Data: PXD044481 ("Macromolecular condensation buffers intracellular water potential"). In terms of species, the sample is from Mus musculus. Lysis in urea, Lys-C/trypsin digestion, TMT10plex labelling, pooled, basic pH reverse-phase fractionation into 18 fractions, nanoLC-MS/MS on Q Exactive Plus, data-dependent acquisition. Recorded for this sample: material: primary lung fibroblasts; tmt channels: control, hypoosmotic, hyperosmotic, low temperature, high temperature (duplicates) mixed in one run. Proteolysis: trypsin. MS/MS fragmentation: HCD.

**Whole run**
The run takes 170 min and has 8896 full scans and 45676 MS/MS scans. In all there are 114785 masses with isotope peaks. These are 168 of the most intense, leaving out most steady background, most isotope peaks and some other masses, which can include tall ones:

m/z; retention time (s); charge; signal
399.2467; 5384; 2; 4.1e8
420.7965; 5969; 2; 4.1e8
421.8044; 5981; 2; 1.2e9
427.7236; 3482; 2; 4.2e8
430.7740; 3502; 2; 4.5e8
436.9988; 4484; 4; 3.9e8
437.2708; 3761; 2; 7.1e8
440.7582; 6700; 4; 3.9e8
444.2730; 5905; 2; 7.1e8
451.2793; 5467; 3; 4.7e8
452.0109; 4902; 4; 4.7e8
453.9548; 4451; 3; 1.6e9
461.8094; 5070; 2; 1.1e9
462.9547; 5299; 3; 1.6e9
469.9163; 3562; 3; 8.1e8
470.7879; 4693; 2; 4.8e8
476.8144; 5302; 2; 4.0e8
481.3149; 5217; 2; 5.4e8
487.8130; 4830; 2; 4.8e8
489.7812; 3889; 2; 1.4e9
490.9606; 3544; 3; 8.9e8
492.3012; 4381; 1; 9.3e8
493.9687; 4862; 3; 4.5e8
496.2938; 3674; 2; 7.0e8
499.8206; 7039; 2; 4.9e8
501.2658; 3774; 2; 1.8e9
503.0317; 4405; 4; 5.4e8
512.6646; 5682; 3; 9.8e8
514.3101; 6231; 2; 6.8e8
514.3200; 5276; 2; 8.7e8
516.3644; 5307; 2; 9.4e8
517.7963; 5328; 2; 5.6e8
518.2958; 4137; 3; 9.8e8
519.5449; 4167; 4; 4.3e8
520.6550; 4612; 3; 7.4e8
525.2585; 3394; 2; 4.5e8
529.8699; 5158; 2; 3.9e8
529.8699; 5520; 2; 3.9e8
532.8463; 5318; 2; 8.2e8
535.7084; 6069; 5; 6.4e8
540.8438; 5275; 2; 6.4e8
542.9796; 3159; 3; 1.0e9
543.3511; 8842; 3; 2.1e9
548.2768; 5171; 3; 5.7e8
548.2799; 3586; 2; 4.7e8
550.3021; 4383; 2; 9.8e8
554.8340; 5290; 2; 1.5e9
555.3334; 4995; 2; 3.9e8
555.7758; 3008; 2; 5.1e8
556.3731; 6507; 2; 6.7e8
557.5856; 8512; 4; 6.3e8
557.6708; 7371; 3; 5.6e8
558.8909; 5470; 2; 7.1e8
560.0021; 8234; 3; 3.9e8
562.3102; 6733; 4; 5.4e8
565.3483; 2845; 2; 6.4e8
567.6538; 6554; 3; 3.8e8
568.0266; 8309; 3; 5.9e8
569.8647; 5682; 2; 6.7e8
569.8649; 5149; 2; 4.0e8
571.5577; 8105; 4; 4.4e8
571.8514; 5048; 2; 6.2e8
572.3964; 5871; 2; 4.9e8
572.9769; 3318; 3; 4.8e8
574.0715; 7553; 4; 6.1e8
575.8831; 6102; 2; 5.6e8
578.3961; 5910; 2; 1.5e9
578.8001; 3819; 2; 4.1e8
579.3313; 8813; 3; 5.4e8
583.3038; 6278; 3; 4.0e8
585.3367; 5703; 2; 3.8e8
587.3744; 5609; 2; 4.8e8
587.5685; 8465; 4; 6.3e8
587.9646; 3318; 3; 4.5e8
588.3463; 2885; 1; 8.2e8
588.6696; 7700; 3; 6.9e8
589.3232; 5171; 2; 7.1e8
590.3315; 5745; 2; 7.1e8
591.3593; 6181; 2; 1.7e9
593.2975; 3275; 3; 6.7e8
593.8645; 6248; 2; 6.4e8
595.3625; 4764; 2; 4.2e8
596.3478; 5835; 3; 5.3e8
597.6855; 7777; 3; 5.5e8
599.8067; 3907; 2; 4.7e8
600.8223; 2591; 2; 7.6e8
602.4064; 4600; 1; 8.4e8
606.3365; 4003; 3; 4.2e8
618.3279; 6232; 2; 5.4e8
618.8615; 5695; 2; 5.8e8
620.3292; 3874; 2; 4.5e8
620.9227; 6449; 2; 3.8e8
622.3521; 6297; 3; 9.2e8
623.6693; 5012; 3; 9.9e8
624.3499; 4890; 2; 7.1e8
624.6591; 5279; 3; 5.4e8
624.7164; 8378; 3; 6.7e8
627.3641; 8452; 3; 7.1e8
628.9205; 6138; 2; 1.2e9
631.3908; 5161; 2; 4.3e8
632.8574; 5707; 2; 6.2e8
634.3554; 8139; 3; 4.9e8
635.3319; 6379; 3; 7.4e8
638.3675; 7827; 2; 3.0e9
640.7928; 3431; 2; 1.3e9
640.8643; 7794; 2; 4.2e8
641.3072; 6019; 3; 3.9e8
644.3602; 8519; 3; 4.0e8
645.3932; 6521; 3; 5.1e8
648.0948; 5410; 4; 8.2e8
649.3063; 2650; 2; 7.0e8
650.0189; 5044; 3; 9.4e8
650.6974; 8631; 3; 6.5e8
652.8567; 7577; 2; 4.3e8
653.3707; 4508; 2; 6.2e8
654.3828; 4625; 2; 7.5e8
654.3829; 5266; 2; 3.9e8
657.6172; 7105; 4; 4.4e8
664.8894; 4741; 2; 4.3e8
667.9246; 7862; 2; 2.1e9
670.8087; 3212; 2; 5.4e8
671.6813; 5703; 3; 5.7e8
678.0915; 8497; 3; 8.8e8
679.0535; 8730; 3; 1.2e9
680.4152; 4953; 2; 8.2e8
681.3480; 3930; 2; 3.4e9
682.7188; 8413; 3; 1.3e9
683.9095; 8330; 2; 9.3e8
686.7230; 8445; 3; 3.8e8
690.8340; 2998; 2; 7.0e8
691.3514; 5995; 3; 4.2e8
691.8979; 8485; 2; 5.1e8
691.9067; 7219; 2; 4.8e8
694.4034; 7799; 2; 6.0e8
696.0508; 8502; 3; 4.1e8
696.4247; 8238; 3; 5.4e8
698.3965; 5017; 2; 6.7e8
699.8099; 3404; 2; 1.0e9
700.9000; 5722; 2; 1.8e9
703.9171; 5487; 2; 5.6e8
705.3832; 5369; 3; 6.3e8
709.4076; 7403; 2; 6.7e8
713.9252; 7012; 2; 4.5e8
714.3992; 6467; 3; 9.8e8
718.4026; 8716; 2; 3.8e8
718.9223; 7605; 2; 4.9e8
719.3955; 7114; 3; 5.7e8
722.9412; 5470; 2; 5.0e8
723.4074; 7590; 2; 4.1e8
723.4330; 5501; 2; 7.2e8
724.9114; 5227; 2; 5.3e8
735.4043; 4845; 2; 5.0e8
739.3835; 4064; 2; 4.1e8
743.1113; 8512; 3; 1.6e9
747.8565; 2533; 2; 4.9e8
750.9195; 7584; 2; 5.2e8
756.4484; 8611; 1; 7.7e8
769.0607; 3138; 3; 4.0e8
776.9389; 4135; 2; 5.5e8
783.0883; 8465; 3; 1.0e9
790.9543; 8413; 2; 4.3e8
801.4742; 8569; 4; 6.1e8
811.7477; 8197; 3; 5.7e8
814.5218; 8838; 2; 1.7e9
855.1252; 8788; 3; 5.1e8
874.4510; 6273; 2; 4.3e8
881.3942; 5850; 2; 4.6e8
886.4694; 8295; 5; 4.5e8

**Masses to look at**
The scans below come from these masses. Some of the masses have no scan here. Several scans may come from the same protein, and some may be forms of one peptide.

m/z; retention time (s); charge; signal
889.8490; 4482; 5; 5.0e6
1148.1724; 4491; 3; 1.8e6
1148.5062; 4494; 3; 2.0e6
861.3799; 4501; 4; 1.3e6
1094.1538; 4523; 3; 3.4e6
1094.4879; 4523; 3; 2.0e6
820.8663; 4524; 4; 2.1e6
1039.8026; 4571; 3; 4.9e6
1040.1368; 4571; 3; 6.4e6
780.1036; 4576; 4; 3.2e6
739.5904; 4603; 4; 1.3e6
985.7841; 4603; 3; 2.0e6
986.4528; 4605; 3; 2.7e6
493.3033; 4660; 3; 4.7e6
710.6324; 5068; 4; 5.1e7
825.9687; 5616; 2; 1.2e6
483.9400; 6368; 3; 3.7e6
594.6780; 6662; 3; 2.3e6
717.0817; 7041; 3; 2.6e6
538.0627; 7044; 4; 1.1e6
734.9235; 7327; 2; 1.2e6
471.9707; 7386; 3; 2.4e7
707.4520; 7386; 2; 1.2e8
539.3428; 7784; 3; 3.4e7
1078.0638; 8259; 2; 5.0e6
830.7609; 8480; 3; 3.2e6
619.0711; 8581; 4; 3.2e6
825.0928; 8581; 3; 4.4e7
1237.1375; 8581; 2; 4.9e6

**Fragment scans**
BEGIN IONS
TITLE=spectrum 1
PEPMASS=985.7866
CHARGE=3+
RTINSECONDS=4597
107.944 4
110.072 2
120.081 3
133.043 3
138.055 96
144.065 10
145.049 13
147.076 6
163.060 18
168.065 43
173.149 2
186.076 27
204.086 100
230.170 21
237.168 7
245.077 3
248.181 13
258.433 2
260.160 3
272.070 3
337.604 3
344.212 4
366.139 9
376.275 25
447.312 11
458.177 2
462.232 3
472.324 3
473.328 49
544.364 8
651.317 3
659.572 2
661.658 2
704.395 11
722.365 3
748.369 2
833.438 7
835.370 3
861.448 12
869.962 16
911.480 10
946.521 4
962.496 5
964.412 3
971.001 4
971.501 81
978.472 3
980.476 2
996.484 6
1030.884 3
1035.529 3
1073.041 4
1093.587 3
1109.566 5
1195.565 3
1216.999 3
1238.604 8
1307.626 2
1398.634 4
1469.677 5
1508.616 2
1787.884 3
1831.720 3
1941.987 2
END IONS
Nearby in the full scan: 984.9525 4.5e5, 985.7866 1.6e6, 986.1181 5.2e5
Ion assignments:
- 376.275: y1 +K(+229.16)
- 473.328: y2 +P
- 237.168: y2^2+
- 544.364: y3 +A
- 704.395: y4 +C(+57.02)
- 833.438: y5 +E
- 946.521: y6 +L
- 1093.587: y7 +F
- 344.212: b1 +(+229.16)-N
- 1035.529: b7
- 1195.565: b8 +C(+57.02)
- 138.055: HexNAc fragment
- 144.065: HexNAc fragment
- 168.065: HexNAc-2H2O
- 186.076: HexNAc-H2O
- 204.086: HexNAc
- 366.139: HexHexNAc
- 869.962: Y0^2+
- 971.501: Y1^2+
- 1073.041: Y2^2+
- 1941.987: Y1
- 120.081: immonium F
- 133.043: immonium C(cam)
- 230.170: whole tag
Best candidate: (+229.16)-NNSTFLEC(+57.02)APK(+229.16) with an N-glycan of composition HexNAc2Hex5 (+1216.423 Da); the site is not settled
How sure: 90%

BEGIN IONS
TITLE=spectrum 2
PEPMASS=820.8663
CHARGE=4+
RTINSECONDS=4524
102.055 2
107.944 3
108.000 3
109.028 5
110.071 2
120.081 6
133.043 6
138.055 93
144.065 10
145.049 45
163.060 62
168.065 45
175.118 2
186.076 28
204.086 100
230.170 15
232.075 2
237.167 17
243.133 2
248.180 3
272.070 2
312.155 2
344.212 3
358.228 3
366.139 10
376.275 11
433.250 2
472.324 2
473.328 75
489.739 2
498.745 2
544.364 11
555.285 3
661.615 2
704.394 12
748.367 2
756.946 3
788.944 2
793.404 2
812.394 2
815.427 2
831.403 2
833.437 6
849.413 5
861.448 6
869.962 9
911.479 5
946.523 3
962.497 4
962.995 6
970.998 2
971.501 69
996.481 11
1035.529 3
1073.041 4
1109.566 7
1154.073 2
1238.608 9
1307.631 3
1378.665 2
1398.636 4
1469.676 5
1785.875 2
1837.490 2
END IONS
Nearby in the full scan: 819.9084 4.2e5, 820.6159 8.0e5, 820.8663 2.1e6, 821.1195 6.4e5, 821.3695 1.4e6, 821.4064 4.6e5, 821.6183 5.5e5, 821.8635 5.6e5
Ion assignments: -
Best candidate: no peptide assigned

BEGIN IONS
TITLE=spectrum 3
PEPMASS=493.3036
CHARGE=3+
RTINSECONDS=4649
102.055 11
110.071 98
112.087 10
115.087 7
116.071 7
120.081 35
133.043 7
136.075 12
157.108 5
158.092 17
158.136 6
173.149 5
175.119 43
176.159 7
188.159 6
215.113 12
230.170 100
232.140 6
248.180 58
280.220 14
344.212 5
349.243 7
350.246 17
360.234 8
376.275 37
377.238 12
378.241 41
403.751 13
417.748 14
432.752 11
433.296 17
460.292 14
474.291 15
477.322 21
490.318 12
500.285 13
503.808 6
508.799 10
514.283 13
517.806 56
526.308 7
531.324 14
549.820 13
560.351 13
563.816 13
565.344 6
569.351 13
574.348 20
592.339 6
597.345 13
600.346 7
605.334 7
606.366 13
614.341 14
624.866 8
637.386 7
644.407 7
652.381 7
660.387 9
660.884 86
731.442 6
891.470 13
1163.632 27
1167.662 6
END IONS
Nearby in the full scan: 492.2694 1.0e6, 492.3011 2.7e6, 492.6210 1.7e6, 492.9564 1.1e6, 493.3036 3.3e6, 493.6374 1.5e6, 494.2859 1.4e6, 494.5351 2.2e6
Ion assignments:
- 175.119: y1 +R
- 232.140: y2 +G
- 531.324: y5 +SLV
- 644.407: y6 +L
- 731.442: y7 +S
- 891.470: y8 +C(+57.02)
- 417.748: b3^2+ +(+229.16)-K(+229.16)C(+57.02)S
- 474.291: b4^2+ +L
- 517.806: b5^2+ +S
- 574.348: b6^2+ +L
- 157.108: y1-H2O
- 158.092: y1-NH3
- 215.113: y2-NH3
- 508.799: b5-H2O^2+
- 565.344: b6-H2O^2+
- 112.087: immonium R-NH3
- 133.043: immonium C(cam)
- 230.170: whole tag
Best candidate: (+229.16)-K(+229.16)C(+57.02)SLSLVGR
How sure: 99%

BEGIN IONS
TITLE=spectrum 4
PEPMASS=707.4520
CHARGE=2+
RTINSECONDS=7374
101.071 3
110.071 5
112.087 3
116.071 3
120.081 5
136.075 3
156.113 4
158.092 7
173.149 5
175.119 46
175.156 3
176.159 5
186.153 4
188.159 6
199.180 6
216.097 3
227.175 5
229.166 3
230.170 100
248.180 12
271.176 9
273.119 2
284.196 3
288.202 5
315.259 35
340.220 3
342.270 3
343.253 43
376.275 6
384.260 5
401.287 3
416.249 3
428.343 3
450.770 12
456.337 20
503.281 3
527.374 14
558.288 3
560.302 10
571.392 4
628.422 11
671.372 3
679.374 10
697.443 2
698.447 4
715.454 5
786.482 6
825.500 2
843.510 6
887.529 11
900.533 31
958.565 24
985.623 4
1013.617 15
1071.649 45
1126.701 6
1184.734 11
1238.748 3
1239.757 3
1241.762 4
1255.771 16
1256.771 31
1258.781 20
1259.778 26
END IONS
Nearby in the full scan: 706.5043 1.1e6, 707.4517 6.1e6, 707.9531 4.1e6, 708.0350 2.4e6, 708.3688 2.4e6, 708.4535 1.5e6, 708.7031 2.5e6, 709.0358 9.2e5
Ion assignments:
- 175.119: y1 +R
- 288.202: y2 +I
- 401.287: y3 +L
- 571.392: y5 +GL
- 786.482: y7 +SQ
- 887.529: y8 +T
- 958.565: y9 +A
- 1071.649: y10 +I
- 343.253: b1 +(+229.16)-I
- 456.337: b2 +I
- 527.374: b3 +A
- 628.422: b4 +T
- 715.454: b5 +S
- 843.510: b6 +Q
- 900.533: b7 +G
- 1013.617: b8 +L
- 1126.701: b9 +L
- 158.092: y1-NH3
- 271.176: y2-NH3
- 384.260: y3-NH3
- 697.443: b5-H2O
- 825.500: b6-H2O
- 315.259: a1
- 428.343: a2
- 985.623: a8
- 698.447: prec-H2O^2+
- 199.180: int. LL-CO
- 216.097: int. SQ
- 227.175: int. LL
- 273.119: int. SQG
- 284.196: int. GLL
- 101.071: immonium Q
- 112.087: immonium R-NH3
- 230.170: whole tag
Best candidate: (+229.16)-IIATSQGLLIR
How sure: 99%

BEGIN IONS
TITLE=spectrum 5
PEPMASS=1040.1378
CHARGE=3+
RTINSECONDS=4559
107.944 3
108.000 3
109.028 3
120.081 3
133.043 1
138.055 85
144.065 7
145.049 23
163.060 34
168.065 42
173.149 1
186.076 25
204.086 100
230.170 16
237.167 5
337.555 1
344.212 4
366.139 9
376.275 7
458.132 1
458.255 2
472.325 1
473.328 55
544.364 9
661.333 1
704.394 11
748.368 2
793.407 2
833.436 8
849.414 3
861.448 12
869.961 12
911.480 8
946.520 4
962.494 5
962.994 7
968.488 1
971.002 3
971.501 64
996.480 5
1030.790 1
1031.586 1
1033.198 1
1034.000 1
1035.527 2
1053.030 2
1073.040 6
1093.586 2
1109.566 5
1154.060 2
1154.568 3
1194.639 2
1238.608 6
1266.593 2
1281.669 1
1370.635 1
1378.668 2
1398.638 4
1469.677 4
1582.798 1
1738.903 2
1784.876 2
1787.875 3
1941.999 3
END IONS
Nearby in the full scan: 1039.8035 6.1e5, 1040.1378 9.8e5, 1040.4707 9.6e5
Ion assignments: -
Best candidate: no confident match

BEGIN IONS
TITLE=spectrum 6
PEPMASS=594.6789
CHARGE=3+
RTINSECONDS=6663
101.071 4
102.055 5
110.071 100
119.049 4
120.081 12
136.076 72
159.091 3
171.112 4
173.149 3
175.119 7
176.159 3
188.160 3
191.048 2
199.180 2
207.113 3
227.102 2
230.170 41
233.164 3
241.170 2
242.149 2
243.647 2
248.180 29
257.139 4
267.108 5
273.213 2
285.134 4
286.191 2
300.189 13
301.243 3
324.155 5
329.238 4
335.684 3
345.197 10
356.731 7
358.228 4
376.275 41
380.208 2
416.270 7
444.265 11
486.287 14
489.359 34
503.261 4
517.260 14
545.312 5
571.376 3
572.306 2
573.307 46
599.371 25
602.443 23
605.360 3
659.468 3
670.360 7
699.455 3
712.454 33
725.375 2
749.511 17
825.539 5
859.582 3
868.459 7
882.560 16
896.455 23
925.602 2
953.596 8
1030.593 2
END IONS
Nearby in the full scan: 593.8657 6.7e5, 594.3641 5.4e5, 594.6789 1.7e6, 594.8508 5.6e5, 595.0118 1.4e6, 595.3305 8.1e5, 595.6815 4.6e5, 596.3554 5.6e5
Ion assignments:
- 376.275: y1 +K(+229.16)
- 489.359: y2 +L
- 602.443: y3 +I
- 749.511: y4 +F
- 605.360: y8^2+
- 345.197: b1 +(+229.16)-D
- 444.265: b2 +V
- 573.307: b3 +E
- 670.360: b4 +P
- 896.455: b6 +PE
- 517.260: b7^2+ +H
- 416.270: a2
- 545.312: a3
- 868.459: a6
- 227.102: int. EP
- 257.139: int. HF-CO
- 267.108: int. EH
- 285.134: int. HF
- 324.155: int. EPP
- 102.055: immonium E
- 110.071: immonium H
- 120.081: immonium F
- 230.170: whole tag
Best candidate: (+229.16)-DVEPPEHFILK(+229.16)
How sure: 99%

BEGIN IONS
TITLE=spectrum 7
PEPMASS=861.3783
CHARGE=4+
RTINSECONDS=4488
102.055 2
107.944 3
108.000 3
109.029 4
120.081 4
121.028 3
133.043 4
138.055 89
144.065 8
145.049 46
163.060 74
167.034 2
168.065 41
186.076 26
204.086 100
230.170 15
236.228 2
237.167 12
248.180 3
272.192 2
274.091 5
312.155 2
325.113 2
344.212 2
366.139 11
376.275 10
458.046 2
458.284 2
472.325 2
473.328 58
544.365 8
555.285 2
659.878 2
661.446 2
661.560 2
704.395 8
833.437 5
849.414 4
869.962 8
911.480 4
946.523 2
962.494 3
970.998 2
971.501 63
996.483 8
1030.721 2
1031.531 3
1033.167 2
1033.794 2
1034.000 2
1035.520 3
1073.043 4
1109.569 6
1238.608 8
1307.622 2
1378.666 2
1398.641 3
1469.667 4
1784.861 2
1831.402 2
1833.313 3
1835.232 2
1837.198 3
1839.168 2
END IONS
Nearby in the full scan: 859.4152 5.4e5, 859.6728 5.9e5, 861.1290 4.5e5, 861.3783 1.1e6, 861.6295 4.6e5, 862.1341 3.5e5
Ion assignments: -
Best candidate: no confident match

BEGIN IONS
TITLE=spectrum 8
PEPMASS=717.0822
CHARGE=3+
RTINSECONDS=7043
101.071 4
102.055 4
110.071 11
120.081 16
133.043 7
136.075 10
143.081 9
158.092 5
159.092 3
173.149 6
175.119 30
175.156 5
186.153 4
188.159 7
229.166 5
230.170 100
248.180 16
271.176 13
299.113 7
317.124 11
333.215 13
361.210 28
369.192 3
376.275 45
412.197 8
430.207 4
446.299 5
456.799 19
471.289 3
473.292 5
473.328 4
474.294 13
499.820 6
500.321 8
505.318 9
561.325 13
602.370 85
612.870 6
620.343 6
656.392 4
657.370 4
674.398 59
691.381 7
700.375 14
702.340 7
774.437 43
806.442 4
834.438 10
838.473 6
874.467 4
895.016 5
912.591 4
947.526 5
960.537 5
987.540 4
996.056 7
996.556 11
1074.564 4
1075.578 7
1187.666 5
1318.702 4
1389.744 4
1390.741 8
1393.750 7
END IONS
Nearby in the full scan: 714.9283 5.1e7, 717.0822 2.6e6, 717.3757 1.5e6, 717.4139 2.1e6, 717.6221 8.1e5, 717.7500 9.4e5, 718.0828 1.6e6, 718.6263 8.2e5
Ion assignments:
- 376.275: y1 +K(+229.16)
- 505.318: y2 +E
- 602.370: y3 +P
- 838.473: y10^2+
- 895.016: y11^2+ +I
- 361.210: b1 +(+229.16)-M
- 474.294: b2 +I
- 561.325: b3 +S
- 834.438: b5 +LC(+57.02)
- 947.526: b6 +L
- 1075.578: b7 +Q
- 774.437: b9^2+ +K(+229.16)D
- 700.375: y4-NH3
- 656.392: b4-H2O
- 333.215: a1
- 446.299: a2
- 806.442: a5
- 473.292: int. K(+229.16)D
- 101.071: immonium Q
- 102.055: immonium E
- 133.043: immonium C(cam)
- 230.170: whole tag
Best candidate: (+229.16)-MISLC(+57.02)LQK(+229.16)DPEK(+229.16)
How sure: 99%

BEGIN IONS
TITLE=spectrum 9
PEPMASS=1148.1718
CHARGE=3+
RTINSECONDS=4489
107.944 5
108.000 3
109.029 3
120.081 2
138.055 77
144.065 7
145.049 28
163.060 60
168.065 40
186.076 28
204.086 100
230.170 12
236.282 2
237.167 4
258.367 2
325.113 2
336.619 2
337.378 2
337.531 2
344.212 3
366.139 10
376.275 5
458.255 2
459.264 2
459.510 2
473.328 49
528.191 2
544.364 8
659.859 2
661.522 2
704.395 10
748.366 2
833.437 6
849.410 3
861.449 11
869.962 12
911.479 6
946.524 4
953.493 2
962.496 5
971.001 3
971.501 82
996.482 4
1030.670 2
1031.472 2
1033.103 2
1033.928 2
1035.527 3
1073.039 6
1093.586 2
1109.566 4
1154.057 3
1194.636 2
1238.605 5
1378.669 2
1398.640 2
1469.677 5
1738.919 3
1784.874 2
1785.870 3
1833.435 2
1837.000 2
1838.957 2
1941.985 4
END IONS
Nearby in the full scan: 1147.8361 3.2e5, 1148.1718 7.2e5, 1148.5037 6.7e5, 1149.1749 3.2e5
Ion assignments: -
Best candidate: unassigned

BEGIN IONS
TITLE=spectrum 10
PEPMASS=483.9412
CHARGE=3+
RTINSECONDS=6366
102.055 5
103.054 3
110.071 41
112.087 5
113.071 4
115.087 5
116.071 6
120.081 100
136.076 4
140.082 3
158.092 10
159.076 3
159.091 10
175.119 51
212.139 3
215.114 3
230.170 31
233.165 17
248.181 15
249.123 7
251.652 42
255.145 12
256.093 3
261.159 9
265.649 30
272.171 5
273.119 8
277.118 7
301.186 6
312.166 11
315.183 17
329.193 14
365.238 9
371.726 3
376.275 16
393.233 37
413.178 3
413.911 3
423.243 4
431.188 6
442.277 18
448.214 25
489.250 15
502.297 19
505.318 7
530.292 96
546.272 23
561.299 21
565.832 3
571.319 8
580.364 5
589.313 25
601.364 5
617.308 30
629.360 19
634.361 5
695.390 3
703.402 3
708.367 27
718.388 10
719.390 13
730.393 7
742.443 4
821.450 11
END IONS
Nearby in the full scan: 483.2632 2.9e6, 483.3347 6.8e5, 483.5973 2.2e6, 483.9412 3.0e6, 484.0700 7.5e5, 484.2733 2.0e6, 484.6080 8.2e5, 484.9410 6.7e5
Ion assignments:
- 175.119: y1 +R
- 448.214: y4 +GTD
- 561.299: y5 +L
- 708.367: y6 +F
- 821.450: y7 +L
- 393.233: b1 +(+229.16)-Y
- 530.292: b2 +H
- 265.649: b2^2+
- 629.360: b3 +V
- 315.183: b3^2+
- 742.443: b4 +L
- 371.726: b4^2+
- 158.092: y1-NH3
- 273.119: y2-NH3
- 431.188: y4-NH3
- 365.238: a1
- 502.297: a2
- 601.364: a3
- 159.076: int. GT
- 233.165: int. LF-CO
- 261.159: int. LF
- 110.071: immonium H
- 112.087: immonium R-NH3
- 120.081: immonium F
- 136.076: immonium Y
- 230.170: whole tag
Best candidate: (+229.16)-YHVLFLGTDR
How sure: 99%

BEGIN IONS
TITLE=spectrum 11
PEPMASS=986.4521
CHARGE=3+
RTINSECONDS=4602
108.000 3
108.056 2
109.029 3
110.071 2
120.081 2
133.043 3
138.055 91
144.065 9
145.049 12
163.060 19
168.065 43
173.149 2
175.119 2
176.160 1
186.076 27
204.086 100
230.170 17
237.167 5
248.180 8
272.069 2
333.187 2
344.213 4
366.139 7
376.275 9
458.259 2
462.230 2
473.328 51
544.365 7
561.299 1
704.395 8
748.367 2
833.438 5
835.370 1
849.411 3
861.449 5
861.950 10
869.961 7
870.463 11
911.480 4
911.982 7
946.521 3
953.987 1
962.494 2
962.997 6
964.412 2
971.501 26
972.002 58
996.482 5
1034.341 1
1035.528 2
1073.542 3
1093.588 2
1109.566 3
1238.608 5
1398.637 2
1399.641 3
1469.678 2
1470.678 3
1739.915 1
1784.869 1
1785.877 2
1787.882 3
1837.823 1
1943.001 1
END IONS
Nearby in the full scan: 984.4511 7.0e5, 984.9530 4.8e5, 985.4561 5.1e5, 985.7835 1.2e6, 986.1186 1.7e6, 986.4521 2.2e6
Ion assignments: -
Best candidate: unknown

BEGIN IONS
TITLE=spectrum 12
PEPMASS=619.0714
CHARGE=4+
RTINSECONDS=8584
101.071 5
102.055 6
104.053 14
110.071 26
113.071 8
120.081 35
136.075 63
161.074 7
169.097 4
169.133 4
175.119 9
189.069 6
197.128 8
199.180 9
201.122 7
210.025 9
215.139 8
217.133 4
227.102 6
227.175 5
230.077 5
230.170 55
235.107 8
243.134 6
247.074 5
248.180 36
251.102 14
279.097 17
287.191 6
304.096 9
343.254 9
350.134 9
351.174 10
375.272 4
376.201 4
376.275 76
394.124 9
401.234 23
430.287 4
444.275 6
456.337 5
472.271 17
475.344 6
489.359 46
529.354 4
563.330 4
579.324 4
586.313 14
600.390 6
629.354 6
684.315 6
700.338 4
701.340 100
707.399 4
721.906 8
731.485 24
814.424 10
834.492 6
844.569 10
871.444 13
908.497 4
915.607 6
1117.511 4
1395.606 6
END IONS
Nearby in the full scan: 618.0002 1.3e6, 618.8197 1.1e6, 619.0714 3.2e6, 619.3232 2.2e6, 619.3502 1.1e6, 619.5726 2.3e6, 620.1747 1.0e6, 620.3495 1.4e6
Ion assignments:
- 376.275: y1 +K(+229.16)
- 489.359: y2 +L
- 731.485: y4 +LE
- 844.569: y5 +L
- 915.607: y6 +A
- 287.191: b1 +(+229.16)-G
- 401.234: b2 +N
- 472.271: b3 +A
- 586.313: b4 +N
- 701.340: b5 +D
- 814.424: b6 +I
- 871.444: b7 +G
- 1117.511: b9 +MD
- 1395.606: b11 +YD
- 600.390: y3-H2O
- 684.315: b5-NH3
- 444.275: a3
- 161.074: int. GM-CO
- 189.069: int. GM
- 199.180: int. LL-CO
- 215.139: int. LE-CO
- 227.175: int. LL
- 230.077: int. ND
- 235.107: int. YA
- 243.134: int. LE
- 247.074: int. MD
- 251.102: int. DY-CO
- 279.097: int. DY
- 304.096: int. GMD
- 350.134: int. DYA
- 394.124: int. DYD
- 102.055: immonium E
- 104.053: immonium M
- 136.075: immonium Y
- 230.170: whole tag
Best candidate: (+229.16)-GNANDIGMDYDYALLELK(+229.16)
How sure: 99%

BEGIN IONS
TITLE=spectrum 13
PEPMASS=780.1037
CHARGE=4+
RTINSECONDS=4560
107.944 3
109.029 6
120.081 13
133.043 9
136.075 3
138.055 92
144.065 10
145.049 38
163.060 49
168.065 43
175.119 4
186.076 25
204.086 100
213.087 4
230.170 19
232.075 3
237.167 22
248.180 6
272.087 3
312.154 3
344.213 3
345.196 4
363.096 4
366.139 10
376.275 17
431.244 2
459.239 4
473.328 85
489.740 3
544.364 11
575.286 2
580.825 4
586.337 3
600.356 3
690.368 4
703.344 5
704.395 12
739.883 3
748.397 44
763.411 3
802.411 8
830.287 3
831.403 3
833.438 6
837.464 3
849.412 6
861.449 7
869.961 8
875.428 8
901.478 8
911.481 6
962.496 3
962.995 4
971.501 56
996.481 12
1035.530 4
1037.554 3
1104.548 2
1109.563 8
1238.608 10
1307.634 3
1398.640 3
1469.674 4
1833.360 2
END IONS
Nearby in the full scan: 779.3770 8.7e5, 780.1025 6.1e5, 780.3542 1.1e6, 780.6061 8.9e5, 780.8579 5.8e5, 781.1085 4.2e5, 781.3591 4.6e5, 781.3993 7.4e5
Ion assignments:
- 376.275: y1 +K(+229.16)
- 473.328: y2 +P
- 237.167: y2^2+
- 544.364: y3 +A
- 704.395: y4 +C(+57.02)
- 833.438: y5 +E
- 344.213: b1 +(+229.16)-N
- 1035.530: b7
- 138.055: HexNAc fragment
- 144.065: HexNAc fragment
- 168.065: HexNAc-2H2O
- 186.076: HexNAc-H2O
- 204.086: HexNAc
- 366.139: HexHexNAc
- 869.961: Y0^2+
- 971.501: Y1^2+
- 232.075: int. C(+57.02)A
- 120.081: immonium F
- 133.043: immonium C(cam)
- 230.170: whole tag
Best candidate: (+229.16)-NNSTFLEC(+57.02)APK(+229.16), carrying an N-glycan of composition HexNAc2Hex6 (+1378.476 Da) at an undetermined site
How sure: 90%

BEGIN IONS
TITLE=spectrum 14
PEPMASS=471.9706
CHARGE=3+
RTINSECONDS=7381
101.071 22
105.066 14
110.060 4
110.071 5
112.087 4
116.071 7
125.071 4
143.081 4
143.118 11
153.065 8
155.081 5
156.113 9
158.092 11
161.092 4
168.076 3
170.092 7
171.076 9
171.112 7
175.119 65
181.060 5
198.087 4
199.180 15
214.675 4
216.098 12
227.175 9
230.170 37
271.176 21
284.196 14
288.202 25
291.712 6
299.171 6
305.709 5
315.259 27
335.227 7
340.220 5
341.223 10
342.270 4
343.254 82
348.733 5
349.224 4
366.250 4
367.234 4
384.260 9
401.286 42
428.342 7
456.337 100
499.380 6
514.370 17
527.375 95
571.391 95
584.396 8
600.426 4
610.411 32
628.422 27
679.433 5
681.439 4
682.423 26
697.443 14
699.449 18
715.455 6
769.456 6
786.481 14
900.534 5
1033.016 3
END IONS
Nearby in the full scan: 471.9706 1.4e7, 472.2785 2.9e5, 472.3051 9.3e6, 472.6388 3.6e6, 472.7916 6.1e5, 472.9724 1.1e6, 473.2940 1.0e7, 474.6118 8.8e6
The same neutral mass as scan 4, in a different charge state and at about the same time. Recurring here: that scan's b4, b5, b7, y1, y2, y3, y5 and y7.
Ion assignments:
- 175.119: y1 +R
- 288.202: y2 +I
- 401.286: y3 +L
- 514.370: y4 +L
- 571.391: y5 +G
- 699.449: y6 +Q
- 786.481: y7 +S
- 343.254: b1 +(+229.16)-I
- 456.337: b2 +I
- 527.375: b3 +A
- 628.422: b4 +T
- 715.455: b5 +S
- 900.534: b7 +QG
- 158.092: y1-NH3
- 271.176: y2-NH3
- 384.260: y3-NH3
- 682.423: y6-NH3
- 769.456: y7-NH3
- 610.411: b4-H2O
- 697.443: b5-H2O
- 315.259: a1
- 428.342: a2
- 499.380: a3
- 600.426: a4
- 143.118: int. GL-CO
- 171.112: int. GL
- 198.087: int. SQ-H2O
- 199.180: int. LL-CO
- 216.098: int. SQ
- 227.175: int. LL
- 284.196: int. GLL
- 299.171: int. QGL
- 101.071: immonium Q
- 112.087: immonium R-NH3
- 230.170: whole tag
Best candidate: (+229.16)-IIATSQGLLIR
How sure: 99%

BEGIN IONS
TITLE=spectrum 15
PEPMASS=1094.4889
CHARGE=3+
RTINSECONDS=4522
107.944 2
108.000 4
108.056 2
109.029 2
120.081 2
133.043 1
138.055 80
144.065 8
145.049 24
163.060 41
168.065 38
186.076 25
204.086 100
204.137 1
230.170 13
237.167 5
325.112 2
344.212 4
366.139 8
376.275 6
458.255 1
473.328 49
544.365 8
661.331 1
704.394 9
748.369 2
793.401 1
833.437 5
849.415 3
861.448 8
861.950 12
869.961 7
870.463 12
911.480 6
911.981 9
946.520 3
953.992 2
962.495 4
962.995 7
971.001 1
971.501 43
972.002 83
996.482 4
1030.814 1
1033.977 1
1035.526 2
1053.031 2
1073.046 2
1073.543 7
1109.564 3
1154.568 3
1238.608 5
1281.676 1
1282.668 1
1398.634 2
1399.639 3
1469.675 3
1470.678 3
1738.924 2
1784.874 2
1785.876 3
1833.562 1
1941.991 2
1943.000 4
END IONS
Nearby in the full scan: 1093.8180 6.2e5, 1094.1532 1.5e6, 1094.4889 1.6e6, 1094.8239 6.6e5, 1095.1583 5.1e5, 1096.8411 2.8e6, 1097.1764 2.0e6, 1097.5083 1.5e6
Ion assignments: -
Best candidate: no confident match

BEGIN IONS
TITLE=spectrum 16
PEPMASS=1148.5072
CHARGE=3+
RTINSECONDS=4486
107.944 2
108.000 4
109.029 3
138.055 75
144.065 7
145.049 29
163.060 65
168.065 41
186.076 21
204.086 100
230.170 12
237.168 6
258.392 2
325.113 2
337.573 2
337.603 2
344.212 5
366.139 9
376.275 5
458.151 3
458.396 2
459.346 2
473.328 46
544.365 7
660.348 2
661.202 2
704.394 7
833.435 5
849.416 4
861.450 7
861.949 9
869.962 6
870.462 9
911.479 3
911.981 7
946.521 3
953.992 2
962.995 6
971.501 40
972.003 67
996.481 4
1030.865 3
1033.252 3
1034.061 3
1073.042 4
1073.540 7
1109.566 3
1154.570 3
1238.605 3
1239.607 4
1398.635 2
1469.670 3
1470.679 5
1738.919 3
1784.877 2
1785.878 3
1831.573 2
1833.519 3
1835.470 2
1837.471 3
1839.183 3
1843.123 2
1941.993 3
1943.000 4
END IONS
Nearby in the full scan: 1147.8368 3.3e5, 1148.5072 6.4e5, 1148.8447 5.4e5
Ion assignments: -
Best candidate: none found

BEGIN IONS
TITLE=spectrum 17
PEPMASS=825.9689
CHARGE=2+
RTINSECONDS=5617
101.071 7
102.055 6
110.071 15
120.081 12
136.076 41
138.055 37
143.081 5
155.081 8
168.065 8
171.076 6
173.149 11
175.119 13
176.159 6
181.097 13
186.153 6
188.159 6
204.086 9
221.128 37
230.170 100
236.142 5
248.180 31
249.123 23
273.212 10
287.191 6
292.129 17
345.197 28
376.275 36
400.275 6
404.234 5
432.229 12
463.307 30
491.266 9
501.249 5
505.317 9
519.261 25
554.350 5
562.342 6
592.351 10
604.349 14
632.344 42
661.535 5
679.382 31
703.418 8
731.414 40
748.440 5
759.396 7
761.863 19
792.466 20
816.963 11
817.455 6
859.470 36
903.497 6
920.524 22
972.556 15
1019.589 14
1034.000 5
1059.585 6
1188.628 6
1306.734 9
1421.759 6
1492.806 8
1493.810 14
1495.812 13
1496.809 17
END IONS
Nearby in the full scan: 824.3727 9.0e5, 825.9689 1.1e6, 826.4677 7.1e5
Ion assignments:
- 376.275: y1 +K(+229.16)
- 463.307: y2 +S
- 592.351: y3 +E
- 679.382: y4 +S
- 792.466: y5 +L
- 920.524: y6 +Q
- 1019.589: y7 +V
- 1306.734: y10 +SSL
- 345.197: b1 +(+229.16)-D
- 432.229: b2 +S
- 519.261: b3 +S
- 632.344: b4 +L
- 731.414: b5 +V
- 859.470: b6 +Q
- 972.556: b7 +L
- 1059.585: b8 +S
- 1188.628: b9 +E
- 903.497: y6-NH3
- 501.249: b3-H2O
- 404.234: a2
- 491.266: a3
- 604.349: a4
- 703.418: a5
- 816.963: prec-H2O^2+
- 817.455: prec-NH3^2+
- 101.071: immonium Q
- 102.055: immonium E
- 230.170: whole tag
Best candidate: (+229.16)-DSSLVQLSESK(+229.16)
How sure: 99%

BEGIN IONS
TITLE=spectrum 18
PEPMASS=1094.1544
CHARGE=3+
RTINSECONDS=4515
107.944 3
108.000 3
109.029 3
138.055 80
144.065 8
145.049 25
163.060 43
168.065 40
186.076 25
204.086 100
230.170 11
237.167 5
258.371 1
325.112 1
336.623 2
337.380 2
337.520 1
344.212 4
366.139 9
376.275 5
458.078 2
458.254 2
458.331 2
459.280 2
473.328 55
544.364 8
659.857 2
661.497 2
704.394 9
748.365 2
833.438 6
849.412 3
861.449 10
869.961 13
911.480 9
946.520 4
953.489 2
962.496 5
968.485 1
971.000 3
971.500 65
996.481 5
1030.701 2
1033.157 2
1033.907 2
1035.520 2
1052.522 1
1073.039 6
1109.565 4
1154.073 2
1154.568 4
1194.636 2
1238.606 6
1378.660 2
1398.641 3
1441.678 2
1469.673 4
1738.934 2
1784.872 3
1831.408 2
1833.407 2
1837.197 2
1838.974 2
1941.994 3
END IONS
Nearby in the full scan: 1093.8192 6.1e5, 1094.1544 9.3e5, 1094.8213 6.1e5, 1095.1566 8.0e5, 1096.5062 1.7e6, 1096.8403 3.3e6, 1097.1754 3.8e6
Ion assignments: -
Best candidate: unassigned

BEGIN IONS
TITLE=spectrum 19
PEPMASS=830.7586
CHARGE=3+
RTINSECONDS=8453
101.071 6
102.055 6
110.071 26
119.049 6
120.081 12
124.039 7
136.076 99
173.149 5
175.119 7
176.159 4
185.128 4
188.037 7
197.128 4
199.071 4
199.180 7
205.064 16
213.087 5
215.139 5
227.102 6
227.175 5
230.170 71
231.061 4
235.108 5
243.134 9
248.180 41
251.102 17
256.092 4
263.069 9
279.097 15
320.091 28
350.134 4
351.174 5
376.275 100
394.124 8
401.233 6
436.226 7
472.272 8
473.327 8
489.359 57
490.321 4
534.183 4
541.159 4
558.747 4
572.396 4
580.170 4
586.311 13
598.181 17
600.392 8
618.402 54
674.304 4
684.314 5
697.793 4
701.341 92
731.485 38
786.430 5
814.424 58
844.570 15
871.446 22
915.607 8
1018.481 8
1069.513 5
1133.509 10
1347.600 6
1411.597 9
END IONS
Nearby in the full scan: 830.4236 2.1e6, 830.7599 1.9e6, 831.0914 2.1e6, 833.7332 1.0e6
Ion assignments:
- 376.275: y1 +K(+229.16)
- 489.359: y2 +L
- 618.402: y3 +E
- 731.485: y4 +L
- 844.570: y5 +L
- 915.607: y6 +A
- 401.233: b2 +(+229.16)-GN
- 472.272: b3 +A
- 586.311: b4 +N
- 701.341: b5 +D
- 814.424: b6 +I
- 871.446: b7 +G
- 1018.481: b8 +M(+15.99)
- 1133.509: b9 +D
- 1411.597: b11 +YD
- 600.392: y3-H2O
- 684.314: b5-NH3
- 1069.513: b9-CH4SO
- 1347.600: b11-CH4SO
- 786.430: a6
- 185.128: int. AL
- 199.180: int. LL-CO
- 205.064: int. GM(+15.99)
- 215.139: int. LE-CO
- 227.175: int. LL
- 235.108: int. YA
- 243.134: int. LE
- 251.102: int. DY-CO
- 263.069: int. M(+15.99)D
- 279.097: int. DY
- 320.091: int. GM(+15.99)D
- 350.134: int. DYA
- 394.124: int. DYD
- 541.159: int. M(+15.99)DYD
- 102.055: immonium E
- 136.076: immonium Y
- 230.170: whole tag
Best candidate: (+229.16)-GNANDIGM(+15.99)DYDYALLELK(+229.16) with an M+1 precursor
How sure: 99%

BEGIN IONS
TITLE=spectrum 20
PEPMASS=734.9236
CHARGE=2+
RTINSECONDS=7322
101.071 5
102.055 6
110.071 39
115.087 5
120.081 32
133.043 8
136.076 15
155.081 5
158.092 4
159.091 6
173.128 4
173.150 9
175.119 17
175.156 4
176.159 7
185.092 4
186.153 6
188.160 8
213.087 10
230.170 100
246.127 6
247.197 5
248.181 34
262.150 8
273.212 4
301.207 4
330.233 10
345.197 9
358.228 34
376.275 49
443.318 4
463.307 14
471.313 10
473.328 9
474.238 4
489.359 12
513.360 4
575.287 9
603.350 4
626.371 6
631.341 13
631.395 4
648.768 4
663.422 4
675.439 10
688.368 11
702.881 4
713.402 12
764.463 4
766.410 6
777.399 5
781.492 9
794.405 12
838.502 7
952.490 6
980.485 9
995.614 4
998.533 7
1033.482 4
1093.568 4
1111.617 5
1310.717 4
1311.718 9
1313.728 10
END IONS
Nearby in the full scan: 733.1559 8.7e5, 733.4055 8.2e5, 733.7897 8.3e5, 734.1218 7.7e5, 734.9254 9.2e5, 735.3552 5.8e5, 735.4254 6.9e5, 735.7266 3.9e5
Ion assignments:
- 376.275: y1 +K(+229.16)
- 489.359: y2 +I
- 675.439: y3 +W
- 838.502: y4 +Y
- 998.533: y5 +C(+57.02)
- 1111.617: y6 +I
- 358.228: b1 +(+229.16)-Q
- 471.313: b2 +I
- 631.341: b3 +C(+57.02)
- 794.405: b4 +Y
- 980.485: b5 +W
- 1093.568: b6 +I
- 330.233: a1
- 443.318: a2
- 603.350: a3
- 766.410: a4
- 952.490: a5
- 101.071: immonium Q
- 133.043: immonium C(cam)
- 136.076: immonium Y
- 159.091: immonium W
- 230.170: whole tag
Best candidate: (+229.16)-QIC(+57.02)YWIK(+229.16)
How sure: 99%

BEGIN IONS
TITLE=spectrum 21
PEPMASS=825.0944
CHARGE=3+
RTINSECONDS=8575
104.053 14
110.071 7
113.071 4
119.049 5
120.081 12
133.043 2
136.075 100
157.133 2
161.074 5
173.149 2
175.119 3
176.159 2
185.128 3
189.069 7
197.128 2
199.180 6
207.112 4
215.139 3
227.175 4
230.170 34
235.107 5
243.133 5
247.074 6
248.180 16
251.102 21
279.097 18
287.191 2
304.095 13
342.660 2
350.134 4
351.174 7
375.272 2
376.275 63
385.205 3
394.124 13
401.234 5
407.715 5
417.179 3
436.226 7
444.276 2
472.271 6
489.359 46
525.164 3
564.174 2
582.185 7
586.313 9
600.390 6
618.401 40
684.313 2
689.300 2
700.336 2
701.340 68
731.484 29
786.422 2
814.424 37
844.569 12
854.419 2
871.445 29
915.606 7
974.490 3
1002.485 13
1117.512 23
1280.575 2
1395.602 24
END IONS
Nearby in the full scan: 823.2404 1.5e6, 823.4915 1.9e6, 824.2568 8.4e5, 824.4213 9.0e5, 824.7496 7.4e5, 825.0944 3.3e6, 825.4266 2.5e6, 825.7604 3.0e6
Same neutral mass as scan 12, at another charge and at about the same time. Shared peaks include scan 12's b7, b9, b11, y1, y2, y4, y5 and y6.
Ion assignments:
- 376.275: y1 +K(+229.16)
- 489.359: y2 +L
- 618.401: y3 +E
- 731.484: y4 +L
- 844.569: y5 +L
- 915.606: y6 +A
- 287.191: b1 +(+229.16)-G
- 401.234: b2 +N
- 472.271: b3 +A
- 586.313: b4 +N
- 701.340: b5 +D
- 814.424: b6 +I
- 871.445: b7 +G
- 1002.485: b8 +M
- 1117.512: b9 +D
- 1280.575: b10 +Y
- 1395.602: b11 +D
- 600.390: y3-H2O
- 684.313: b5-NH3
- 854.419: b7-NH3
- 444.276: a3
- 974.490: a8
- 157.133: int. AL-CO
- 161.074: int. GM-CO
- 185.128: int. AL
- 189.069: int. GM
- 199.180: int. LL-CO
- 207.112: int. YA-CO
- 215.139: int. LE-CO
- 227.175: int. LL
- 235.107: int. YA
- 243.133: int. LE
- 247.074: int. MD
- 251.102: int. DY-CO
- 279.097: int. DY
- 304.095: int. GMD
- 350.134: int. DYA
- 394.124: int. DYD
- 417.179: int. DIGM
- 525.164: int. MDYD
- 104.053: immonium M
- 136.075: immonium Y
- 230.170: whole tag
Best candidate: (+229.16)-GNANDIGMDYDYALLELK(+229.16)
How sure: 99%

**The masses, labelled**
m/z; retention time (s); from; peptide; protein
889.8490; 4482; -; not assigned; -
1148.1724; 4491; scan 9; not assigned; -
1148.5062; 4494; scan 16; not assigned; -
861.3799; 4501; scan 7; not assigned; -
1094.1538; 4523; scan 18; not assigned; -
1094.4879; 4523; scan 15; not assigned; -
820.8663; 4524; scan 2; not assigned; -
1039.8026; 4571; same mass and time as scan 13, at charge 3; (+229.16)-NNSTFLEC(+57.02)APK(+229.16) with an N-glycan of composition HexNAc2Hex6 (+1378.476 Da) (unlocalised); Sema3c
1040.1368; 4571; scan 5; not assigned; -
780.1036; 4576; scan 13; (+229.16)-NNSTFLEC(+57.02)APK(+229.16), carrying an N-glycan of composition HexNAc2Hex6 (+1378.476 Da) at an undetermined site; Sema3c
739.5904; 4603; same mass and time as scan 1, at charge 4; (+229.16)-NNSTFLEC(+57.02)APK(+229.16) + an N-glycan of composition HexNAc2Hex5 (+1216.423 Da) (site open); Sema3c
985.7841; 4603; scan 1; (+229.16)-NNSTFLEC(+57.02)APK(+229.16) with an N-glycan of composition HexNAc2Hex5 (+1216.423 Da); the site is not settled; Sema3c
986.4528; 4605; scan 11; not assigned; -
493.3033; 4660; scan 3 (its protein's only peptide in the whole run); (+229.16)-K(+229.16)C(+57.02)SLSLVGR; Fhl2 (rests on one peptide)
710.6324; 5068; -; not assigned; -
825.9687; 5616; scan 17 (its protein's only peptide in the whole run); (+229.16)-DSSLVQLSESK(+229.16); Calcoco1 (rests on one peptide)
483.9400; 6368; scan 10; (+229.16)-YHVLFLGTDR; Sema3c
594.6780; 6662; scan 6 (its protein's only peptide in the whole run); (+229.16)-DVEPPEHFILK(+229.16); Arg2 (rests on one peptide)
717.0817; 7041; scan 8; (+229.16)-MISLC(+57.02)LQK(+229.16)DPEK(+229.16); Oxsr1
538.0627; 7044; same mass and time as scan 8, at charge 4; (+229.16)-MISLC(+57.02)LQK(+229.16)DPEK(+229.16); Oxsr1
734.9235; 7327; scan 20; (+229.16)-QIC(+57.02)YWIK(+229.16); Prss23
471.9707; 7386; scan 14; (+229.16)-IIATSQGLLIR; Sema3c
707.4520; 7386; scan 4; (+229.16)-IIATSQGLLIR; Sema3c
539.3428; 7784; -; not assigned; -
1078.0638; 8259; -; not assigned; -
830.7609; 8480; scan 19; (+229.16)-GNANDIGM(+15.99)DYDYALLELK(+229.16) with an M+1 precursor; Prss23
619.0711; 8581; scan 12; (+229.16)-GNANDIGMDYDYALLELK(+229.16); Prss23
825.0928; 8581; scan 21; (+229.16)-GNANDIGMDYDYALLELK(+229.16); Prss23
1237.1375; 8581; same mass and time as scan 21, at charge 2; (+229.16)-GNANDIGMDYDYALLELK(+229.16); Prss23

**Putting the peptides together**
- Scans 1, 4, 10, 13 and 14: 3 peptides of Semaphorin-3C (Sema3c, Q62181). These scans cover residues 444-453, 585-595 and 621-631 of its 751 residues.
- Scans 12, 19, 20 and 21: 2 peptides of Serine protease 23 (Prss23, Q9D6X6). These scans cover residues 235-252 and 367-373 of its 382 residues.